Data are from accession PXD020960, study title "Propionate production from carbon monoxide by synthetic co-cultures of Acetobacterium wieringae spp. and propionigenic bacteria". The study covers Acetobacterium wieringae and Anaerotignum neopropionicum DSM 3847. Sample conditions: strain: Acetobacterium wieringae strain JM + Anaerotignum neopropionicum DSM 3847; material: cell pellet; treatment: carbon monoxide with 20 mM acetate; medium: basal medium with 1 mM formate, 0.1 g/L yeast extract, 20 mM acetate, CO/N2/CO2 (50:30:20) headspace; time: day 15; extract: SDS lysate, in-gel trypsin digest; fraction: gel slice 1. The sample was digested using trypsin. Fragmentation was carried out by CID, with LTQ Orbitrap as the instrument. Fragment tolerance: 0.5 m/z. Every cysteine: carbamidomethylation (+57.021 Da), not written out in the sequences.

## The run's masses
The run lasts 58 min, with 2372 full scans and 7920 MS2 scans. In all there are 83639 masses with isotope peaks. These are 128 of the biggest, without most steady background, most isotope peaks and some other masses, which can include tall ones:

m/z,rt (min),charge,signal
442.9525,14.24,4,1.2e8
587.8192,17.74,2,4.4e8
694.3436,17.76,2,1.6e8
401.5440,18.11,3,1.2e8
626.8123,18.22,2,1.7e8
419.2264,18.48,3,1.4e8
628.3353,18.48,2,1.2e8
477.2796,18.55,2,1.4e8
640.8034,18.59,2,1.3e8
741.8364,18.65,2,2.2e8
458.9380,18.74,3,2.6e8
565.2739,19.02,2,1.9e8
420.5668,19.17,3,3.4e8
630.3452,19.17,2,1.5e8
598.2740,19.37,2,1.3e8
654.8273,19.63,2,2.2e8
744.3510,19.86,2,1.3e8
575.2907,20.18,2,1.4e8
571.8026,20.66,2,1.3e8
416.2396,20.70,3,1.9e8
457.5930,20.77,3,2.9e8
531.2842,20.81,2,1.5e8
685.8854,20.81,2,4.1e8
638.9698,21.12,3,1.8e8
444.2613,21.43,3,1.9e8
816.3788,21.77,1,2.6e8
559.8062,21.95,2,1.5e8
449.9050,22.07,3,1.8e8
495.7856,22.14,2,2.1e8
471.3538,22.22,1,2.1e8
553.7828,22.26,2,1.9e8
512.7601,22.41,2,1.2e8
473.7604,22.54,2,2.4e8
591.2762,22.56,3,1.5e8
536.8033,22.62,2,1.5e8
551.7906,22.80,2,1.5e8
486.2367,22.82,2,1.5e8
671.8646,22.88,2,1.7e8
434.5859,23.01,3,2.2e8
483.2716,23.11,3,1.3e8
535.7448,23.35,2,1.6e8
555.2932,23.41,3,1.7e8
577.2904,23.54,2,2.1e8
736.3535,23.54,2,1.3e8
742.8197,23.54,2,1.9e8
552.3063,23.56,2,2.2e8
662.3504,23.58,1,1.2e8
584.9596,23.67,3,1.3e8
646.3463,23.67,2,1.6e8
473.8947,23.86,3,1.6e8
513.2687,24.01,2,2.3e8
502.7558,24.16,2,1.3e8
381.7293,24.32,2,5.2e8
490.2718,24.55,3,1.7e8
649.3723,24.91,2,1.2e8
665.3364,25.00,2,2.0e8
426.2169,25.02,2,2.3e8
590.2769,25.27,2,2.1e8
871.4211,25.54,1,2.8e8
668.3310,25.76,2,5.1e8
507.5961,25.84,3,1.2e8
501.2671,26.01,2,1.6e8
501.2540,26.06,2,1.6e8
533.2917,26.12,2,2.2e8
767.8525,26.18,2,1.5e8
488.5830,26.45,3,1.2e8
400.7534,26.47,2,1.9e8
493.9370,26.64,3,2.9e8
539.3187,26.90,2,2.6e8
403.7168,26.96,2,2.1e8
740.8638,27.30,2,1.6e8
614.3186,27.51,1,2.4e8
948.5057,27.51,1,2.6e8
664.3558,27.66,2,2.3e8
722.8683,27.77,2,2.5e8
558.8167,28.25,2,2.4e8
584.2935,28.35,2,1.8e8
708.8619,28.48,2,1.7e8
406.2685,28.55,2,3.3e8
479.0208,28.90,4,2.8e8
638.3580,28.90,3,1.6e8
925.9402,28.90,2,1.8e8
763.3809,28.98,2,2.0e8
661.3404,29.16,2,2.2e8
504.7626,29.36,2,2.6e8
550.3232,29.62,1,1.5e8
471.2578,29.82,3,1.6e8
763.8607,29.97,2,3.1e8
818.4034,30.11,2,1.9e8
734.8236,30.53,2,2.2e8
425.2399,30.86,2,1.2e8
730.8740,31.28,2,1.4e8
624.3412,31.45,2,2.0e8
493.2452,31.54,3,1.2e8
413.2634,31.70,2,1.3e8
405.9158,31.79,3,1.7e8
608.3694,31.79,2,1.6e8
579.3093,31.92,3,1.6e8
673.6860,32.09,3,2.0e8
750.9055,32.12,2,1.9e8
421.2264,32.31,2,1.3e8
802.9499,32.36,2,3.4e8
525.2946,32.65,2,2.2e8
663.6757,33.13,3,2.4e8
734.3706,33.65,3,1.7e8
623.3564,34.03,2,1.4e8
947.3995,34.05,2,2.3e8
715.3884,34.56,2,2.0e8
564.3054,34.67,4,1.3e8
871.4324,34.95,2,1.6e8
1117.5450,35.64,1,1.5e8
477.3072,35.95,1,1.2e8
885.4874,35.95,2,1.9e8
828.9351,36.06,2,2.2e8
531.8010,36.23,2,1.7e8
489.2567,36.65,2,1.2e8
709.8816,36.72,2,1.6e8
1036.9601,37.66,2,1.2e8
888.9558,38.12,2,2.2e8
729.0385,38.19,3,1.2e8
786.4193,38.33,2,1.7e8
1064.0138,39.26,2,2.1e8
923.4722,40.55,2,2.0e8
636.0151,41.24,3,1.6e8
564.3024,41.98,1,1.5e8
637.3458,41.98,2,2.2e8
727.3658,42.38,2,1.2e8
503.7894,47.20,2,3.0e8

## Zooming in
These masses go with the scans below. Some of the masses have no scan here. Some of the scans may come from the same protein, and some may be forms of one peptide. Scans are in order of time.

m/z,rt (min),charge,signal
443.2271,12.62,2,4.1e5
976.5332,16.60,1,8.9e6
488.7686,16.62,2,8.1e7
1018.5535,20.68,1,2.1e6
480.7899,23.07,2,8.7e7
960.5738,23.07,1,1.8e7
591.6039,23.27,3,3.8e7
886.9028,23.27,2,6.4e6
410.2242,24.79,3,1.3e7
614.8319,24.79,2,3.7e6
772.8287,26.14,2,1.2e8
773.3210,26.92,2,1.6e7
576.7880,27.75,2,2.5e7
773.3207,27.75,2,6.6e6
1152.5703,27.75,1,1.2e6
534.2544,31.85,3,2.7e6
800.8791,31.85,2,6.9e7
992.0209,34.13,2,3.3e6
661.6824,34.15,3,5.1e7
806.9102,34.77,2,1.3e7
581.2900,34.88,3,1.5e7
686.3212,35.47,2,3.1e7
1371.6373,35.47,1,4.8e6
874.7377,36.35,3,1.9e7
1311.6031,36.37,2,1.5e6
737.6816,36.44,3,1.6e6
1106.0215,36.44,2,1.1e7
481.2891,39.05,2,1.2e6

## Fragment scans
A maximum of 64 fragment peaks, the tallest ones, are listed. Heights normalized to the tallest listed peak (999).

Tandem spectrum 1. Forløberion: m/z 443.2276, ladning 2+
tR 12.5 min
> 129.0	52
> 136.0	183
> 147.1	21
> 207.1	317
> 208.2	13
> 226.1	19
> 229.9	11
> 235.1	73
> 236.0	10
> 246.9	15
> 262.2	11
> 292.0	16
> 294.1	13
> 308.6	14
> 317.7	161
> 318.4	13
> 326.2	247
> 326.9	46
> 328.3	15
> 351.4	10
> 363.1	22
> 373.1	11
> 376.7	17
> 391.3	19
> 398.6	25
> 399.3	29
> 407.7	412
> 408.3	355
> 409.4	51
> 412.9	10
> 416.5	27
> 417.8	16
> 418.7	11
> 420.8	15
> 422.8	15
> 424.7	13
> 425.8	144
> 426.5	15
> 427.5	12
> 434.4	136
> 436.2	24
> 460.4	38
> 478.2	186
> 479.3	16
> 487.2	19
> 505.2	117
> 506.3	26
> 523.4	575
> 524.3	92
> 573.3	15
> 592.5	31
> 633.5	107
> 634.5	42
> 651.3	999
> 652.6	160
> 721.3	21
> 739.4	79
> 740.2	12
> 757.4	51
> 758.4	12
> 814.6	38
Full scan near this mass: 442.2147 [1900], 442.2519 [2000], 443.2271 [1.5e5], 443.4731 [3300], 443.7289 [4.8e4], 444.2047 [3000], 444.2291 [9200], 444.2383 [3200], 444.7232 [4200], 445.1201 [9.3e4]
Likeliest peptide: AYKDGGFK
Confidence in the match: 99%
From: Copper amine oxidase-like N-terminal domain-containing protein (CLNEO_01590, A0A136WHZ4, Anaerotignum neopropionicum)
Fragment assignments: 129.0 [y1-H2O]; 136.0 [imm. Y]; 147.1 [y1]; 207.1 [a2]; 235.1 [b2]; 326.2 [y6²⁺]; 363.1 [b3]; 407.7 [y7²⁺]; 408.3 [y4]; 409.4 [y4+i]; 434.4 [precursor-H2O²⁺]; 460.4 [b4-H2O]; 478.2 [b4]; 479.3 [b4+i]; 505.2 [y5-H2O]; 523.4 [y5]; 524.3 [y5+i]; 592.5 [b6]; 633.5 [y6-H2O]; 651.3 [y6]; 721.3 [b7-H2O]; 739.4 [b7]; 740.2 [b7+i]; 814.6 [y7]

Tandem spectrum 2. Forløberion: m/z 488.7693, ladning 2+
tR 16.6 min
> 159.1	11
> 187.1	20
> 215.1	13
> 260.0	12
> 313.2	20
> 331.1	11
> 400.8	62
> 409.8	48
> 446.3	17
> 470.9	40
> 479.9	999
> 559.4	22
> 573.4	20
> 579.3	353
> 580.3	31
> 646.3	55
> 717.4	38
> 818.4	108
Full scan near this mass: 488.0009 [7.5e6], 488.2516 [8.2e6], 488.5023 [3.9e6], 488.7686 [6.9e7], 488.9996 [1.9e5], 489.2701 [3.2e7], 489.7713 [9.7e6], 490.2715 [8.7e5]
Likeliest peptide: SATASIEVAK
Confidence in the match: 99%
From: Copper amine oxidase-like N-terminal domain-containing protein (CLNEO_01590, A0A136WHZ4, Anaerotignum neopropionicum)
Fragment assignments: 159.1 [b2]; 313.2 [b4-H2O]; 331.1 [b4]; 400.8 [y8-H2O²⁺]; 409.8 [y8²⁺]; 479.9 [precursor-H2O²⁺]; 559.4 [y5]; 646.3 [y6]; 717.4 [y7]; 818.4 [y8]

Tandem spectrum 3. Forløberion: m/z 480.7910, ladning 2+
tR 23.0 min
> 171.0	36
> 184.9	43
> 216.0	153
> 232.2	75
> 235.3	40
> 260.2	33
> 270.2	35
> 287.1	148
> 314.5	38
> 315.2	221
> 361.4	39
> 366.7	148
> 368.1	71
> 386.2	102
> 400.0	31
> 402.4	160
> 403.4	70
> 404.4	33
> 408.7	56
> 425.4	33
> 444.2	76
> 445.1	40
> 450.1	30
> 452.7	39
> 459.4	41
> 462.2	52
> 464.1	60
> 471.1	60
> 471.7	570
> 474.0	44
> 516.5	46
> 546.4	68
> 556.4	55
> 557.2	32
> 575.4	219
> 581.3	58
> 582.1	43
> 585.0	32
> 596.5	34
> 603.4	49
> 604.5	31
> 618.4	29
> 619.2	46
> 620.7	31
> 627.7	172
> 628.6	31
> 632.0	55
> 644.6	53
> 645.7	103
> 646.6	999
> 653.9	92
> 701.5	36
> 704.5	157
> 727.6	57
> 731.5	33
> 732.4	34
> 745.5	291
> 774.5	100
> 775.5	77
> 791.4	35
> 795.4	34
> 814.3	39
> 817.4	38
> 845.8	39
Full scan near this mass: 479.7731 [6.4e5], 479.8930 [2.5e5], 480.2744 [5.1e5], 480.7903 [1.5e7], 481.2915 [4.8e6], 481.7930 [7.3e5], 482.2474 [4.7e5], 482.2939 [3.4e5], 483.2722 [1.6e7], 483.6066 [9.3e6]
Likeliest peptide: SGAVATLTIK
Confidence in the match: 99%
From: Copper amine oxidase-like N-terminal domain-containing protein (CLNEO_01590, A0A136WHZ4, Anaerotignum neopropionicum)
Fragment assignments: 216.0 [b3]; 260.2 [y2]; 287.1 [a4]; 315.2 [b4]; 386.2 [b5]; 471.7 [precursor-H2O²⁺]; 575.4 [y5]; 646.6 [y6]; 701.5 [b8]; 745.5 [y7]

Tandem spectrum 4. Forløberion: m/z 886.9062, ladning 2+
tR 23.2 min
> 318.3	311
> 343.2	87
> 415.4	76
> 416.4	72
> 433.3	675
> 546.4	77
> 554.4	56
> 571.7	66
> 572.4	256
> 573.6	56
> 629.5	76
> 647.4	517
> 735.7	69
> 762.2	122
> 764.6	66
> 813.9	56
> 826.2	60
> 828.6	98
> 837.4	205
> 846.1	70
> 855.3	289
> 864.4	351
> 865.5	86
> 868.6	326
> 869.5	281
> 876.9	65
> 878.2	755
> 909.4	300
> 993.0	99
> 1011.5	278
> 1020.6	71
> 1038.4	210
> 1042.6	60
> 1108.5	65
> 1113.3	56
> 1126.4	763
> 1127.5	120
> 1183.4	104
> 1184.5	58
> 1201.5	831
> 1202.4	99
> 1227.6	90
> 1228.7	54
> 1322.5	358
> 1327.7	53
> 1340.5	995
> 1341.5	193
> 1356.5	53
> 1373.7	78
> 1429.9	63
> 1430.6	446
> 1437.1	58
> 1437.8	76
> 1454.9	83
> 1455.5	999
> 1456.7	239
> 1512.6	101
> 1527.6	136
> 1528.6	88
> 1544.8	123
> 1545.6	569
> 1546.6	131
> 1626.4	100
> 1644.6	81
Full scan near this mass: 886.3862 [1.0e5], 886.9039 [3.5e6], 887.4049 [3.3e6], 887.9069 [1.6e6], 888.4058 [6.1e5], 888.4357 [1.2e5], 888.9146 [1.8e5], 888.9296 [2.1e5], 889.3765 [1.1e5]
Likeliest peptide: VKDGGDYEFDTIN[+0.9840]GNK
Confidence in the match: 95%
From: Copper amine oxidase-like N-terminal domain-containing protein (CLNEO_01590, A0A136WHZ4, Anaerotignum neopropionicum)
Fragment assignments: 318.3 [y3]; 343.2 [b3]; 433.3 [y4]; 546.4 [y5]; 554.4 [b6-H2O]; 572.4 [b6]; 629.5 [y6-H2O]; 647.4 [y6]; 762.2 [y7]; 813.9 [b15²⁺]; 828.6 [y15-H2O²⁺]; 837.4 [y15²⁺]; 864.4 [b8]; 865.5 [b8+i]; 878.2 [precursor-H2O²⁺]; 909.4 [y8]; 1011.5 [b9]; 1020.6 [y9-H2O]; 1038.4 [y9]; 1108.5 [b10-H2O]; 1126.4 [b10]; 1127.5 [b10+i]; 1183.4 [y10-H2O]; 1201.5 [y10]; 1202.4 [y10+i]; 1227.6 [b11]; 1228.7 [b11+i]; 1322.5 [b12-H2O]; 1340.5 [b12]; 1341.5 [b12+i]; 1356.5 [y12-NH3]; 1373.7 [y12]; 1430.6 [y13]; 1455.5 [b13]; 1456.7 [b13+i]; 1512.6 [b14]; 1527.6 [y14-H2O]; 1528.6 [y14-H2O+i]; 1545.6 [y14]; 1546.6 [y14+i]

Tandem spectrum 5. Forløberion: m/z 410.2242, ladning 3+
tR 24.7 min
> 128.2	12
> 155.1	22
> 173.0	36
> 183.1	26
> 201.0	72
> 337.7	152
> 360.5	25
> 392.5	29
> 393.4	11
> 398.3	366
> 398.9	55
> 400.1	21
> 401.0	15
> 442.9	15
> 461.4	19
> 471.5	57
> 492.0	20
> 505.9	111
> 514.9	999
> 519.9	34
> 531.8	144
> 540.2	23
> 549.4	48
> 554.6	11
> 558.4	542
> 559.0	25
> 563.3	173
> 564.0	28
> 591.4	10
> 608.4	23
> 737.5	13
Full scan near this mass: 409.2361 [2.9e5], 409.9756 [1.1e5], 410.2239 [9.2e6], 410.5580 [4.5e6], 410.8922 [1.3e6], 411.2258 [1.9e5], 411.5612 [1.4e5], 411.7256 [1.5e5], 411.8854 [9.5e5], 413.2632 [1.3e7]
Likeliest peptide: LSSGFEFSKVK
Confidence in the match: 99%
From: Copper amine oxidase-like N-terminal domain-containing protein (CLNEO_01590, A0A136WHZ4, Anaerotignum neopropionicum)
Fragment assignments: 183.1 [b2-H2O]; 201.0 [b2]; 337.7 [y9-H2O³⁺]; 471.5 [y8²⁺]; 505.9 [y9-H2O²⁺]; 514.9 [y9²⁺]; 549.4 [y10-H2O²⁺]; 558.4 [y10²⁺]; 608.4 [y5]

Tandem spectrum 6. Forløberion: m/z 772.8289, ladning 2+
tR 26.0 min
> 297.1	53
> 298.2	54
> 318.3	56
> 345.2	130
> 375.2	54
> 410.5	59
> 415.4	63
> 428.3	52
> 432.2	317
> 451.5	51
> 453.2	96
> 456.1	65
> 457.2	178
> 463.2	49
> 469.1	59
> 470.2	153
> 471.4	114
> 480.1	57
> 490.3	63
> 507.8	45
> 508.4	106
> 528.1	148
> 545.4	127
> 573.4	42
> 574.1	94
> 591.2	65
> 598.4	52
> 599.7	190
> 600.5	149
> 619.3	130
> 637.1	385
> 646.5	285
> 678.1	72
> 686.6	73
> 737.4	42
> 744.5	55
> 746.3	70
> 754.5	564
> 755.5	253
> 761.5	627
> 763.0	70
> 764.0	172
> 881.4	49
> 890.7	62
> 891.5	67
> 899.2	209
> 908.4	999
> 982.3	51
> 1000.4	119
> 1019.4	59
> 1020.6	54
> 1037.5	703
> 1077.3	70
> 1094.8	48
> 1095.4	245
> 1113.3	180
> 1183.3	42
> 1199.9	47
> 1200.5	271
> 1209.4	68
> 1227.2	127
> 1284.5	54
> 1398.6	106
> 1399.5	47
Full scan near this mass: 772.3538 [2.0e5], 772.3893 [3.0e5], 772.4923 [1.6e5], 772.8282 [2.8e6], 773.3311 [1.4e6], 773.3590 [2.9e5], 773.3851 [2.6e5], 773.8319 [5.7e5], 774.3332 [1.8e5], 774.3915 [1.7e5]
Compared with scan 4, the neutral mass is about 228.15 Da lighter. Shared peaks include scan 4's y3. Moved by the same mass: scan 4's b13 to 1227.2 (b11 here), b14 to 1284.5 (b12 here).
Likeliest peptide: DGGDYEFDTINGNK
Confidence in the match: 99%
From: Copper amine oxidase-like N-terminal domain-containing protein (CLNEO_01590, A0A136WHZ4, Anaerotignum neopropionicum)
Fragment assignments: 318.3 [y3]; 345.2 [b4]; 432.2 [y4]; 480.1 [a5]; 490.3 [b5-H2O]; 508.4 [b5]; 528.1 [y5-NH3]; 545.4 [y5]; 619.3 [b6-H2O]; 637.1 [b6]; 646.5 [y6]; 744.5 [y7-NH3]; 761.5 [y7]; 764.0 [precursor-H2O²⁺]; 881.4 [b8-H2O]; 891.5 [y8-NH3]; 899.2 [b8]; 908.4 [y8]; 982.3 [b9-H2O]; 1000.4 [b9]; 1019.4 [y9-H2O]; 1037.5 [y9]; 1095.4 [b10-H2O]; 1113.3 [b10]; 1200.5 [y10]; 1209.4 [b11-H2O]; 1227.2 [b11]; 1284.5 [b12]; 1398.6 [b13]; 1399.5 [b13+i]

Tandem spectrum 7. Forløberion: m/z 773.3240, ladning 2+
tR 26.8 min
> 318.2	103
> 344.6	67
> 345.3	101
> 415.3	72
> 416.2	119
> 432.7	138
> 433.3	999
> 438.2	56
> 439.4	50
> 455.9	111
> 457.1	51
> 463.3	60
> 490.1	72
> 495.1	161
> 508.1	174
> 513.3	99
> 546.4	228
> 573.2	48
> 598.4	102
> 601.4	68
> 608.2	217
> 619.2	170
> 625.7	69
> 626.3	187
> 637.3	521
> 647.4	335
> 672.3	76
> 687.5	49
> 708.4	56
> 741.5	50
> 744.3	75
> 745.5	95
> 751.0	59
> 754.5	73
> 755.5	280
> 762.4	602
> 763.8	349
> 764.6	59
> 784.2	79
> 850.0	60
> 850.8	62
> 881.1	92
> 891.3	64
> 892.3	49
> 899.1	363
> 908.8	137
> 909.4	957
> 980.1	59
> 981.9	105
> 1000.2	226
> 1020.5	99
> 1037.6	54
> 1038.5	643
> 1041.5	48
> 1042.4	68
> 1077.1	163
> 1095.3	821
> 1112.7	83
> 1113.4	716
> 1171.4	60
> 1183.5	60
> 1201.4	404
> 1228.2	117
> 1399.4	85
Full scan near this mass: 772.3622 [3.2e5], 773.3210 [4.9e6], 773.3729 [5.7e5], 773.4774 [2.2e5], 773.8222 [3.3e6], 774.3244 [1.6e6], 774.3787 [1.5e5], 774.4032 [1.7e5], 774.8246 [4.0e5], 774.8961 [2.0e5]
Relative to scan 6, this peptide measures about 0.99 Da heavier. The peaks in common include that scan's b4, b5, b6, b8, b9, b10 and y3.
Likeliest peptide: DGGDYEFDTIN[+0.9840]GNK
Confidence in the match: 90%
Could also be: DGGDYEFDTINGN[+0.9840]K, 5%
The fragments leave the site open.
From: Copper amine oxidase-like N-terminal domain-containing protein (CLNEO_01590, A0A136WHZ4, Anaerotignum neopropionicum)
Fragment assignments, assuming the first: 318.2 [y3]; 345.3 [b4]; 415.3 [y4-H2O]; 416.2 [y4-NH3]; 433.3 [y4]; 490.1 [b5-H2O]; 508.1 [b5]; 546.4 [y5]; 601.4 [y10²⁺]; 619.2 [b6-H2O]; 637.3 [b6]; 647.4 [y6]; 687.5 [y12²⁺]; 744.3 [y7-H2O]; 762.4 [y7]; 784.2 [b7]; 881.1 [b8-H2O]; 891.3 [y8-H2O]; 899.1 [b8]; 909.4 [y8]; 1000.2 [b9]; 1020.5 [y9-H2O]; 1038.5 [y9]; 1095.3 [b10-H2O]; 1113.4 [b10]; 1183.5 [y10-H2O]; 1201.4 [y10]; 1228.2 [b11]; 1399.4 [b13]

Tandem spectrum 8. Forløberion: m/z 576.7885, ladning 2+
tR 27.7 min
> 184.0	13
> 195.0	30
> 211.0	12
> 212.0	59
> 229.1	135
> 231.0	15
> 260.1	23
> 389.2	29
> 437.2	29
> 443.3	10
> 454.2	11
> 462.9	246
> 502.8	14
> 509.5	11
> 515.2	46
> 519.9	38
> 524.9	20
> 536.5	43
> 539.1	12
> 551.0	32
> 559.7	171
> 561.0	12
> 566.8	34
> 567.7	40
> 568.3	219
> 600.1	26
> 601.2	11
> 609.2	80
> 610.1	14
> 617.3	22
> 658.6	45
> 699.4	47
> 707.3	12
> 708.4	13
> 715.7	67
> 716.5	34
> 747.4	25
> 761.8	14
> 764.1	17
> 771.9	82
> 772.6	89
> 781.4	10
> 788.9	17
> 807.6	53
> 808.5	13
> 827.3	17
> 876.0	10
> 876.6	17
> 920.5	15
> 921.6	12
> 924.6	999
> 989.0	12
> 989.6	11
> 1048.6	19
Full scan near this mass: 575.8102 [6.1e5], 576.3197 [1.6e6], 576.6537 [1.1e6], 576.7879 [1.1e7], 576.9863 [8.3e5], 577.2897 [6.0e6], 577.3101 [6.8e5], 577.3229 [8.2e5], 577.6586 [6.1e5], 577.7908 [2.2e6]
Likeliest peptide: NNPQYFELK
Confidence in the match: 99%
From: Copper amine oxidase-like N-terminal domain-containing protein (CLNEO_01590, A0A136WHZ4, Anaerotignum neopropionicum)
Fragment assignments: 212.0 [b2-NH3]; 229.1 [b2]; 260.1 [y2]; 389.2 [y3]; 437.2 [b4-NH3]; 462.9 [y7²⁺]; 519.9 [y8²⁺]; 600.1 [b5-NH3]; 601.2 [b5-NH3+i]; 617.3 [b5]; 699.4 [y5]; 747.4 [b6-NH3]; 924.6 [y7]

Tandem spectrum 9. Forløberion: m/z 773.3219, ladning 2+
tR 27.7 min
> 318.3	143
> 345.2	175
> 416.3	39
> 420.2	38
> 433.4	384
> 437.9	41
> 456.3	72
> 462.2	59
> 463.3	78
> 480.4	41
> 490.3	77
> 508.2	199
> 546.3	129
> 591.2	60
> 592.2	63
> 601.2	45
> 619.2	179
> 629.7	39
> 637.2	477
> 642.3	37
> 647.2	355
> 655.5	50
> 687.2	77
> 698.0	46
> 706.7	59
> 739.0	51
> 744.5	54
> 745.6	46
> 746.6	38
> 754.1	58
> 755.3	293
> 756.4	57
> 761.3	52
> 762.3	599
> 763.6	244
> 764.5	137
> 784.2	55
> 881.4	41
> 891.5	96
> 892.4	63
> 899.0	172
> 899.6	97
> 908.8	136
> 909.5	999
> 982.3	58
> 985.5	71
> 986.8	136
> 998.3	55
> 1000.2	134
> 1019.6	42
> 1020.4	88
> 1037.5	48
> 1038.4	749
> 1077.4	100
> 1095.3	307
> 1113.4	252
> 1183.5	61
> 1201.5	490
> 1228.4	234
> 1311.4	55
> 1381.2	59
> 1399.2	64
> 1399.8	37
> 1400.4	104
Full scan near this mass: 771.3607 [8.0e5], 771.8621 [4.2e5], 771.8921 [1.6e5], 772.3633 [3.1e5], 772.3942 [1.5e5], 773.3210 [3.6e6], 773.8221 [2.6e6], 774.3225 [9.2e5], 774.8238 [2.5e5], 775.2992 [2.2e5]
Same precursor as scan 7. Shared peaks include scan 7's y5, y6, y7, y8, y9, y10, y10²⁺ and y12²⁺.
Likeliest peptide: DGGDYEFDTIN[+0.9840]GNK
Confidence in the match: 98%
From: Copper amine oxidase-like N-terminal domain-containing protein (CLNEO_01590, A0A136WHZ4, Anaerotignum neopropionicum)
Fragment assignments: 318.3 [y3]; 345.2 [b4]; 433.4 [y4]; 490.3 [b5-H2O]; 508.2 [b5]; 546.3 [y5]; 601.2 [y10²⁺]; 619.2 [b6-H2O]; 637.2 [b6]; 647.2 [y6]; 687.2 [y12²⁺]; 762.3 [y7]; 784.2 [b7]; 881.4 [b8-H2O]; 891.5 [y8-H2O]; 909.5 [y8]; 982.3 [b9-H2O]; 1000.2 [b9]; 1020.4 [y9-H2O]; 1038.4 [y9]; 1095.3 [b10-H2O]; 1113.4 [b10]; 1183.5 [y10-H2O]; 1201.5 [y10]; 1228.4 [b11]

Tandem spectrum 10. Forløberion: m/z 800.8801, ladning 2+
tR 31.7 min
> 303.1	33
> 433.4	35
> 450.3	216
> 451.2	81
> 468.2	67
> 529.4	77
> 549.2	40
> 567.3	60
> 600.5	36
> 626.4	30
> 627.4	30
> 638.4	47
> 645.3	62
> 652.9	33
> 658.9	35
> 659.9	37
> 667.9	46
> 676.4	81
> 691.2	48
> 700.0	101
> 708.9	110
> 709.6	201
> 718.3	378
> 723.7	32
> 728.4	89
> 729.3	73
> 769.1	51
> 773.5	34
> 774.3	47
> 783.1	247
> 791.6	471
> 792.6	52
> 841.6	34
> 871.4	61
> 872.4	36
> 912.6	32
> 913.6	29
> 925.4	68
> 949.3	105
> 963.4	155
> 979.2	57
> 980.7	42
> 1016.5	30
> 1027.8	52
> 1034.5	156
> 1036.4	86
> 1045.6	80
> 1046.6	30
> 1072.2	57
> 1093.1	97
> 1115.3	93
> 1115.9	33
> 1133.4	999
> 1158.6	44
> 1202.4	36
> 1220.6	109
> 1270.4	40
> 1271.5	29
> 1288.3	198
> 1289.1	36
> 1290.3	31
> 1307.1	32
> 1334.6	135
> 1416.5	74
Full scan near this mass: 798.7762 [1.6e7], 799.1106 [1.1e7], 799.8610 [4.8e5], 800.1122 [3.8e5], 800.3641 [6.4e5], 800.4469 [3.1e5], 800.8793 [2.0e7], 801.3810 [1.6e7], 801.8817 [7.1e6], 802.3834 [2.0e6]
Likeliest peptide: AIKTDFDGDAVSNTF
Confidence in the match: 99%
From: Copper amine oxidase-like N-terminal domain-containing protein (CLNEO_01590, A0A136WHZ4, Anaerotignum neopropionicum)
Fragment assignments: 468.2 [y4]; 529.4 [b5]; 549.2 [y5-H2O]; 567.3 [y5]; 638.4 [y6]; 676.4 [b6]; 700.0 [y13-H2O²⁺]; 708.9 [y13²⁺]; 718.3 [b14²⁺]; 773.5 [b7-H2O]; 774.3 [b7-NH3]; 791.6 [precursor-H2O²⁺]; 925.4 [y9]; 963.4 [b9]; 1016.5 [b10-H2O]; 1034.5 [b10]; 1133.4 [b11]; 1220.6 [b12]; 1288.3 [y12]; 1334.6 [b13]

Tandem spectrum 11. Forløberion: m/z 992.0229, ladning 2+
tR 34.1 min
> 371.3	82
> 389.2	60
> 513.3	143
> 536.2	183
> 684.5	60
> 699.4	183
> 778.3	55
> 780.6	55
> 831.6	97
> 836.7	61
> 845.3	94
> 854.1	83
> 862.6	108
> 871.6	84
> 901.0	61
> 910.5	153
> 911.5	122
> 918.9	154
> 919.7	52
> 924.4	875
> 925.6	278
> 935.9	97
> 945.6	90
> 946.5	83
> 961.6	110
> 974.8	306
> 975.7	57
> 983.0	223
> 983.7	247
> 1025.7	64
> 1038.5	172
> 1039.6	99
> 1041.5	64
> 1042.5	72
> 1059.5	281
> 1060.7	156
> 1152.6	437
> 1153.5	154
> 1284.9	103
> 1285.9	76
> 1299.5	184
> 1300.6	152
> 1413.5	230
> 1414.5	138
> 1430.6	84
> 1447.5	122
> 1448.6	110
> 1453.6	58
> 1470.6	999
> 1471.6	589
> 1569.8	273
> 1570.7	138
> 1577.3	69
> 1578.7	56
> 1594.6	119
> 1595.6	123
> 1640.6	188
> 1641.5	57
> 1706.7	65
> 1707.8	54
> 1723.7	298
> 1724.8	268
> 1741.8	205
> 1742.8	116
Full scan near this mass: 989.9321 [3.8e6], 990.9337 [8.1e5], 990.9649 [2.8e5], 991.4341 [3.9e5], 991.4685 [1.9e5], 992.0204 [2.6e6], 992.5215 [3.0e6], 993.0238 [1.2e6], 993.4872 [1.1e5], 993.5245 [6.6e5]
Compared with scan 8, this peptide measures about 830.47 Da heavier. Shared peaks include scan 8's y3, y5 and y7. Shifted by that mass: that scan's b2 to 1059.5 (b10 here), b5 to 1447.5 (b13 here).
Likeliest peptide: IKTAVGNFNNPQYFELK
Confidence in the match: 99%
From: Copper amine oxidase-like N-terminal domain-containing protein (CLNEO_01590, A0A136WHZ4, Anaerotignum neopropionicum)
Fragment assignments: 371.3 [y3-H2O]; 389.2 [y3]; 513.3 [b5]; 536.2 [y4]; 684.5 [b7]; 699.4 [y5]; 831.6 [b8]; 862.6 [b15²⁺ or y15-H2O²⁺]; 871.6 [y15²⁺]; 918.9 [b16²⁺]; 924.4 [y7]; 945.6 [b9]; 983.0 [precursor-H2O²⁺]; 1038.5 [y8]; 1039.6 [y8+i]; 1041.5 [b10-H2O]; 1042.5 [b10-NH3]; 1059.5 [b10]; 1060.7 [b10+i]; 1152.6 [y9]; 1153.5 [y9+i]; 1299.5 [y10]; 1300.6 [y10+i]; 1413.5 [y11]; 1414.5 [y11+i]; 1430.6 [b13-NH3]; 1447.5 [b13]; 1448.6 [b13+i]; 1453.6 [y12-NH3]; 1470.6 [y12]; 1471.6 [y12+i]; 1569.8 [y13]; 1570.7 [y13+i]; 1594.6 [b14]; 1595.6 [b14+i]; 1640.6 [y14]; 1641.5 [y14+i]; 1706.7 [b15-NH3]; 1707.8 [b15-NH3+i]; 1723.7 [b15]; 1724.8 [b15+i]; 1741.8 [y15]; 1742.8 [y15+i]

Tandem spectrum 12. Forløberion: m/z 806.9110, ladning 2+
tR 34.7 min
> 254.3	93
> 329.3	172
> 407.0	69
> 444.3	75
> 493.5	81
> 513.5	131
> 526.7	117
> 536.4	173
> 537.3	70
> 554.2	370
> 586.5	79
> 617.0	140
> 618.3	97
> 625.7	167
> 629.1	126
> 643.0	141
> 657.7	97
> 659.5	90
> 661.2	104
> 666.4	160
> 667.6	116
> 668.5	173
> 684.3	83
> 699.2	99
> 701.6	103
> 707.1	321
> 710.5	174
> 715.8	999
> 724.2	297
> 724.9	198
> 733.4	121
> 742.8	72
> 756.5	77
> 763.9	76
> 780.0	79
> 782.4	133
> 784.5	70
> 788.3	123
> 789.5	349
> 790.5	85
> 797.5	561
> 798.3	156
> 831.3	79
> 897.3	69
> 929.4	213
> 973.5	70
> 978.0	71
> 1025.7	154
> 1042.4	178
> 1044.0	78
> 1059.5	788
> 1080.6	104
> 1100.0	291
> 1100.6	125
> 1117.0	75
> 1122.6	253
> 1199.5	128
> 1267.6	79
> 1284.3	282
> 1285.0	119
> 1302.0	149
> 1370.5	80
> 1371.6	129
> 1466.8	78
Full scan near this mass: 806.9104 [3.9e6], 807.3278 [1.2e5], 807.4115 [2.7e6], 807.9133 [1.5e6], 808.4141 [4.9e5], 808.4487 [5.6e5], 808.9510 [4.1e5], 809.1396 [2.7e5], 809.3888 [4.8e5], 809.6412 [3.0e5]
Relative to scan 11, this peptide measures about 370.22 Da lighter. Shared peaks include scan 11's b5, b7, b8 and b10. Moved by the same mass: scan 11's y5 to 329.3 (y2 here), y7 to 554.2 (y4 here), y9 to 782.4 (y6 here), y10 to 929.4 (y7 here), y12 to 1100.6 (y9 here).
Likeliest peptide: IKTAVGNFNNPQYF
Confidence in the match: 99%
From: Copper amine oxidase-like N-terminal domain-containing protein (CLNEO_01590, A0A136WHZ4, Anaerotignum neopropionicum)
Fragment assignments: 329.3 [y2]; 513.5 [b5]; 554.2 [y4]; 643.0 [b12²⁺]; 666.4 [b7-H2O]; 684.3 [b7]; 782.4 [y6]; 797.5 [precursor-H2O²⁺]; 831.3 [b8]; 929.4 [y7]; 1042.4 [b10-NH3]; 1059.5 [b10]; 1100.6 [y9]; 1199.5 [y10]; 1267.6 [b12-NH3]; 1371.6 [y12]

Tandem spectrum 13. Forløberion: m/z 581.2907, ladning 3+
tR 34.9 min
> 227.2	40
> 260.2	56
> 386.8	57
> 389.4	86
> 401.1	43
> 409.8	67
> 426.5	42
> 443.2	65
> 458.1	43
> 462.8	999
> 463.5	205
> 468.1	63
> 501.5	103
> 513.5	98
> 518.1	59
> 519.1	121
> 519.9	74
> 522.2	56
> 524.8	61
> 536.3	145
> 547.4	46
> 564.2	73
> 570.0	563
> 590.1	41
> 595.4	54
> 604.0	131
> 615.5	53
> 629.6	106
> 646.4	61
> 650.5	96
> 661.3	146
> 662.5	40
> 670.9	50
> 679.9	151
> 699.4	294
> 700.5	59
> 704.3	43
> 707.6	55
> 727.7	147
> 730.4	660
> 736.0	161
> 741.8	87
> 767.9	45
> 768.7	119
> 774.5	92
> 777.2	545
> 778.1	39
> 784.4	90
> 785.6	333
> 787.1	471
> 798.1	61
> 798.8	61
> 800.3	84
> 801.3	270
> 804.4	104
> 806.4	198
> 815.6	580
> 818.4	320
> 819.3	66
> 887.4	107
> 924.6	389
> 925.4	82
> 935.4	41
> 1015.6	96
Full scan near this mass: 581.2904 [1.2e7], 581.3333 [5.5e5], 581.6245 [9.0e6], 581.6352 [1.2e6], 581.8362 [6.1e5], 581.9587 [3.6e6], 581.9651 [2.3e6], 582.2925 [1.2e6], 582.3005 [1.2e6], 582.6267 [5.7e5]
Against scan 11, this peptide measures about 241.18 Da lighter. Shared peaks include that scan's y3, y4, y5 and y7. Shifted by that mass: that scan's b7 to 443.2 (b5 here), b9 to 704.3 (b7 here), b10 to 818.4 (b8 here).
Likeliest peptide: TAVGNFNNPQYFELK
Confidence in the match: 99%
From: Copper amine oxidase-like N-terminal domain-containing protein (CLNEO_01590, A0A136WHZ4, Anaerotignum neopropionicum)
Fragment assignments: 260.2 [y2]; 389.4 [y3]; 409.8 [b8²⁺]; 443.2 [b5]; 462.8 [y7²⁺]; 513.5 [b10-H2O²⁺]; 522.2 [b10²⁺]; 536.3 [y4]; 604.0 [b11²⁺]; 650.5 [y10²⁺]; 699.4 [y5]; 700.5 [y5+i]; 704.3 [b7]; 736.0 [y12²⁺]; 741.8 [b13²⁺]; 785.6 [y13²⁺]; 800.3 [b8-H2O]; 818.4 [b8]; 819.3 [b8+i]; 924.6 [y7]; 925.4 [y7+i]

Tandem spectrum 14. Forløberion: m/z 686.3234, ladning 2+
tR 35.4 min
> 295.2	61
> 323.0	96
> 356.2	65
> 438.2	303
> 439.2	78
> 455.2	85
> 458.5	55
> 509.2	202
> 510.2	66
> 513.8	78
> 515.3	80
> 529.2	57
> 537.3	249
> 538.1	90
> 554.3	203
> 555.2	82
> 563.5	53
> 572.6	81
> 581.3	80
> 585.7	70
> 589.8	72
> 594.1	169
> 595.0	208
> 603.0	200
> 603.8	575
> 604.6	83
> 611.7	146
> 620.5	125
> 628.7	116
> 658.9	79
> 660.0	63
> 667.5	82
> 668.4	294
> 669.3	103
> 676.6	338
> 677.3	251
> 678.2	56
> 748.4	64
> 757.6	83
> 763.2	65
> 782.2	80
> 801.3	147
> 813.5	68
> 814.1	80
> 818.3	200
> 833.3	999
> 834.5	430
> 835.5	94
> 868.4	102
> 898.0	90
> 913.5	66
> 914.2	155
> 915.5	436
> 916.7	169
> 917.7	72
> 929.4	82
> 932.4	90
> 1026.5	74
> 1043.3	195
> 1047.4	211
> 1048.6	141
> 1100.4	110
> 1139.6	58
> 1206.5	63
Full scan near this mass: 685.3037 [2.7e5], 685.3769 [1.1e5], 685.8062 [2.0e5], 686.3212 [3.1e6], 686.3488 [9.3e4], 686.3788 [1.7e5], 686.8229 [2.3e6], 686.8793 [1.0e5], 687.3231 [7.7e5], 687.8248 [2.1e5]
Compared with scan 12, this peptide measures about 241.18 Da lighter. Shared peaks include that scan's y4, y6, y7 and y9. Moved by the same mass: that scan's b10 to 818.3 (b8 here).
Likeliest peptide: TAVGNFNNPQYF
Confidence in the match: 99%
From: Copper amine oxidase-like N-terminal domain-containing protein (CLNEO_01590, A0A136WHZ4, Anaerotignum neopropionicum)
Fragment assignments: 537.3 [y4-NH3]; 538.1 [y4-NH3+i]; 554.3 [y4]; 555.2 [y4+i]; 668.4 [y5]; 669.3 [y5+i]; 677.3 [precursor-H2O²⁺]; 782.2 [y6]; 801.3 [b8-NH3]; 818.3 [b8]; 915.5 [b9]; 916.7 [b9+i]; 929.4 [y7]; 1043.3 [y8 or b10]; 1100.4 [y9]; 1206.5 [b11]

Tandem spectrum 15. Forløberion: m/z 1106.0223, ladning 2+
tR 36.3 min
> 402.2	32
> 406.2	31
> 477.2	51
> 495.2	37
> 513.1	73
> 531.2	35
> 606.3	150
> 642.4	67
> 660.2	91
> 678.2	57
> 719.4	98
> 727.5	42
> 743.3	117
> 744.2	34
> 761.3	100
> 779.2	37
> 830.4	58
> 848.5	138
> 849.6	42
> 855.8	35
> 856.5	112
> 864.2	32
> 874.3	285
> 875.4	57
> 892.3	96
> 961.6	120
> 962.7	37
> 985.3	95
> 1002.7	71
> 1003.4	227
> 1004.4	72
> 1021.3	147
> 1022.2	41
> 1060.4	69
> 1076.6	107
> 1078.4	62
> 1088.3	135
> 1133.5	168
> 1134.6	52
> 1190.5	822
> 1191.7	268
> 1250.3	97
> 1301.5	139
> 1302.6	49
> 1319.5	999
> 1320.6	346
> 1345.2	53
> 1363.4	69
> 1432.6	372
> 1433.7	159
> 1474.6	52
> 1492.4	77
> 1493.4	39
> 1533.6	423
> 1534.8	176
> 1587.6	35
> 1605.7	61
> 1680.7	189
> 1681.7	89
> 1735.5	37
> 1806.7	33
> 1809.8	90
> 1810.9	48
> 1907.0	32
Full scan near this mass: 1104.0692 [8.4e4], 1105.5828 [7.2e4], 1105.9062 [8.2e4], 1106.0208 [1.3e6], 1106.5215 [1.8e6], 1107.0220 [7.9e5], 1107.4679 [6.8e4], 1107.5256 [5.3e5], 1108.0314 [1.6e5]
Likeliest peptide: TGAGDEFTIEGGDIEIEATSAK
Confidence in the match: 99%
From: Copper amine oxidase-like N-terminal domain-containing protein (CLNEO_01590, A0A136WHZ4, Anaerotignum neopropionicum)
Fragment assignments: 402.2 [b5]; 406.2 [y4]; 477.2 [y5]; 513.1 [b6-H2O]; 531.2 [b6]; 606.3 [y6]; 660.2 [b7-H2O]; 678.2 [b7]; 719.4 [y7]; 761.3 [b8-H2O]; 779.2 [b8]; 830.4 [y8-H2O]; 848.5 [y8]; 849.6 [y8+i]; 864.2 [a9]; 874.3 [b9-H2O]; 875.4 [b9-H2O+i]; 892.3 [b9]; 961.6 [y9]; 962.7 [y9+i]; 1003.4 [b10-H2O]; 1004.4 [b10-H2O+i]; 1021.3 [b10]; 1022.2 [b10+i]; 1060.4 [b11-H2O]; 1076.6 [y10]; 1078.4 [b11]; 1133.5 [y11]; 1134.6 [y11+i]; 1190.5 [y12]; 1191.7 [y12+i]; 1250.3 [b13]; 1301.5 [y13-H2O]; 1319.5 [y13]; 1320.6 [y13+i]; 1363.4 [b14]; 1432.6 [y14]; 1433.7 [y14+i]; 1474.6 [b15-H2O]; 1492.4 [b15]; 1493.4 [b15+i]; 1533.6 [y15]; 1534.8 [y15+i]; 1587.6 [b16-H2O]; 1605.7 [b16]; 1680.7 [y16]; 1681.7 [y16+i]; 1809.8 [y17]; 1810.9 [y17+i]

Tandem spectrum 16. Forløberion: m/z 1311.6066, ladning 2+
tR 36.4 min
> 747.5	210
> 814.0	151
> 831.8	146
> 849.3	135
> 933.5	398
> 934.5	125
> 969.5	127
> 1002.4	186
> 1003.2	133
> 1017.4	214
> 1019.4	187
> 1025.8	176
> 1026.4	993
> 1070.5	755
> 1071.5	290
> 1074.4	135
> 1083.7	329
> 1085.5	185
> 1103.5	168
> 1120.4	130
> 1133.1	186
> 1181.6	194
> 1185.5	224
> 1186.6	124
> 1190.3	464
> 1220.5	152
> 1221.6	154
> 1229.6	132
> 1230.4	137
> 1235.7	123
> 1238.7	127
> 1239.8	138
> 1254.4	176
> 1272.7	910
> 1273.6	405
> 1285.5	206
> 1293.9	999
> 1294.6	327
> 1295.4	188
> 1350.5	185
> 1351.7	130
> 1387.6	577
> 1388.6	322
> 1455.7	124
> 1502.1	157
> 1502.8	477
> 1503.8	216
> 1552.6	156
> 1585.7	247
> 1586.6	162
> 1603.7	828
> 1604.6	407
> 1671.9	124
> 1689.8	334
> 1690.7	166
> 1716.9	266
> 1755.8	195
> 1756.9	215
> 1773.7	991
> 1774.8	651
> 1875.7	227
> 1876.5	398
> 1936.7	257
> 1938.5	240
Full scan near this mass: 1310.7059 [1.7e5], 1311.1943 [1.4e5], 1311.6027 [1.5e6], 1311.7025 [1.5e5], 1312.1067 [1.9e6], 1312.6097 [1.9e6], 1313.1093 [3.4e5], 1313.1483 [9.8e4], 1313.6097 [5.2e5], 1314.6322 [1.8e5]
Likeliest peptide: SGVNVDNYGLTDDSDHWSLEVTAK
Confidence in the match: 99%
From: Copper amine oxidase-like N-terminal domain-containing protein (CLNEO_01590, A0A136WHZ4, Anaerotignum neopropionicum)
Fragment assignments: 747.5 [y7]; 849.3 [b8]; 933.5 [y8]; 934.5 [y8+i]; 1002.4 [b10-NH3]; 1003.2 [b10-NH3+i]; 1019.4 [b10]; 1026.4 [y18²⁺]; 1070.5 [y9]; 1071.5 [y9+i]; 1083.7 [y19²⁺]; 1103.5 [b11-NH3]; 1120.4 [b11]; 1133.1 [y20²⁺]; 1185.5 [y10]; 1186.6 [y10+i]; 1190.3 [y21²⁺]; 1235.7 [b12]; 1238.7 [b23²⁺]; 1239.8 [y22²⁺]; 1272.7 [y11]; 1273.6 [y11+i]; 1350.5 [b13]; 1351.7 [b13+i]; 1387.6 [y12]; 1388.6 [y12+i]; 1502.8 [y13]; 1503.8 [y13+i]; 1552.6 [b15]; 1585.7 [y14-H2O]; 1586.6 [y14-H2O+i]; 1603.7 [y14]; 1604.6 [y14+i]; 1689.8 [b16]; 1690.7 [b16+i]; 1716.9 [y15]; 1755.8 [y16-H2O]; 1756.9 [y16-H2O+i]; 1773.7 [y16]; 1774.8 [y16+i]; 1875.7 [b17]; 1936.7 [y17]

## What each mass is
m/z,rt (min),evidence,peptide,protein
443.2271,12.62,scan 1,AYKDGGFK,Copper amine oxidase-like N-terminal domain-containing protein (A0A136WHZ4)
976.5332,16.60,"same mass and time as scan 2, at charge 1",SATASIEVAK,Copper amine oxidase-like N-terminal domain-containing protein (A0A136WHZ4)
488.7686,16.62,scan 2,SATASIEVAK,Copper amine oxidase-like N-terminal domain-containing protein (A0A136WHZ4)
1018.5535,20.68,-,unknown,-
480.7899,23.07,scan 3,SGAVATLTIK,Copper amine oxidase-like N-terminal domain-containing protein (A0A136WHZ4)
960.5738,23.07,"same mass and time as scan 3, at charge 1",SGAVATLTIK,Copper amine oxidase-like N-terminal domain-containing protein (A0A136WHZ4)
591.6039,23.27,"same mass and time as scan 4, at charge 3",VKDGGDYEFDTIN[+0.9840]GNK,Copper amine oxidase-like N-terminal domain-containing protein (A0A136WHZ4)
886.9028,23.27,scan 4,VKDGGDYEFDTIN[+0.9840]GNK,Copper amine oxidase-like N-terminal domain-containing protein (A0A136WHZ4)
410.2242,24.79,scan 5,LSSGFEFSKVK,Copper amine oxidase-like N-terminal domain-containing protein (A0A136WHZ4)
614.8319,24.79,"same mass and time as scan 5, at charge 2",LSSGFEFSKVK,Copper amine oxidase-like N-terminal domain-containing protein (A0A136WHZ4)
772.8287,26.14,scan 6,DGGDYEFDTINGNK,Copper amine oxidase-like N-terminal domain-containing protein (A0A136WHZ4)
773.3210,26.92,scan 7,DGGDYEFDTIN[+0.9840]GNK (site uncertain),Copper amine oxidase-like N-terminal domain-containing protein (A0A136WHZ4)
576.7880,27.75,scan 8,NNPQYFELK,Copper amine oxidase-like N-terminal domain-containing protein (A0A136WHZ4)
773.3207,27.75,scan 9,DGGDYEFDTIN[+0.9840]GNK,Copper amine oxidase-like N-terminal domain-containing protein (A0A136WHZ4)
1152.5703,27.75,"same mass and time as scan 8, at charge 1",NNPQYFELK,Copper amine oxidase-like N-terminal domain-containing protein (A0A136WHZ4)
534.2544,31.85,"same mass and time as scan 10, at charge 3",AIKTDFDGDAVSNTF,Copper amine oxidase-like N-terminal domain-containing protein (A0A136WHZ4)
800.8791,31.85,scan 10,AIKTDFDGDAVSNTF,Copper amine oxidase-like N-terminal domain-containing protein (A0A136WHZ4)
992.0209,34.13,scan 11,IKTAVGNFNNPQYFELK,Copper amine oxidase-like N-terminal domain-containing protein (A0A136WHZ4)
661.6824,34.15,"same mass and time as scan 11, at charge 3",IKTAVGNFNNPQYFELK,Copper amine oxidase-like N-terminal domain-containing protein (A0A136WHZ4)
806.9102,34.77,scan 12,IKTAVGNFNNPQYF,Copper amine oxidase-like N-terminal domain-containing protein (A0A136WHZ4)
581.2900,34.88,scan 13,TAVGNFNNPQYFELK,Copper amine oxidase-like N-terminal domain-containing protein (A0A136WHZ4)
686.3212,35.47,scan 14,TAVGNFNNPQYF,Copper amine oxidase-like N-terminal domain-containing protein (A0A136WHZ4)
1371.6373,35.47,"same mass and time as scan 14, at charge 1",TAVGNFNNPQYF,Copper amine oxidase-like N-terminal domain-containing protein (A0A136WHZ4)
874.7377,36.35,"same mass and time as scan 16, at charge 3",SGVNVDNYGLTDDSDHWSLEVTAK,Copper amine oxidase-like N-terminal domain-containing protein (A0A136WHZ4)
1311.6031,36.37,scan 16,SGVNVDNYGLTDDSDHWSLEVTAK,Copper amine oxidase-like N-terminal domain-containing protein (A0A136WHZ4)
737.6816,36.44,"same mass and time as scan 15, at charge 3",TGAGDEFTIEGGDIEIEATSAK,Copper amine oxidase-like N-terminal domain-containing protein (A0A136WHZ4)
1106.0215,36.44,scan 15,TGAGDEFTIEGGDIEIEATSAK,Copper amine oxidase-like N-terminal domain-containing protein (A0A136WHZ4)
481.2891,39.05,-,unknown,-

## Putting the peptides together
- Scans 1, 2, 3, 4, 5, 6, 7, 8, 9, 10, 11, 12, 13, 14, 15 and 16: 14 peptides of Copper amine oxidase-like N-terminal domain-containing protein (CLNEO_01590, A0A136WHZ4, Anaerotignum neopropionicum). These scans cover residues 237-278, 284-340, 361-384 and 437-444 of its 802 residues.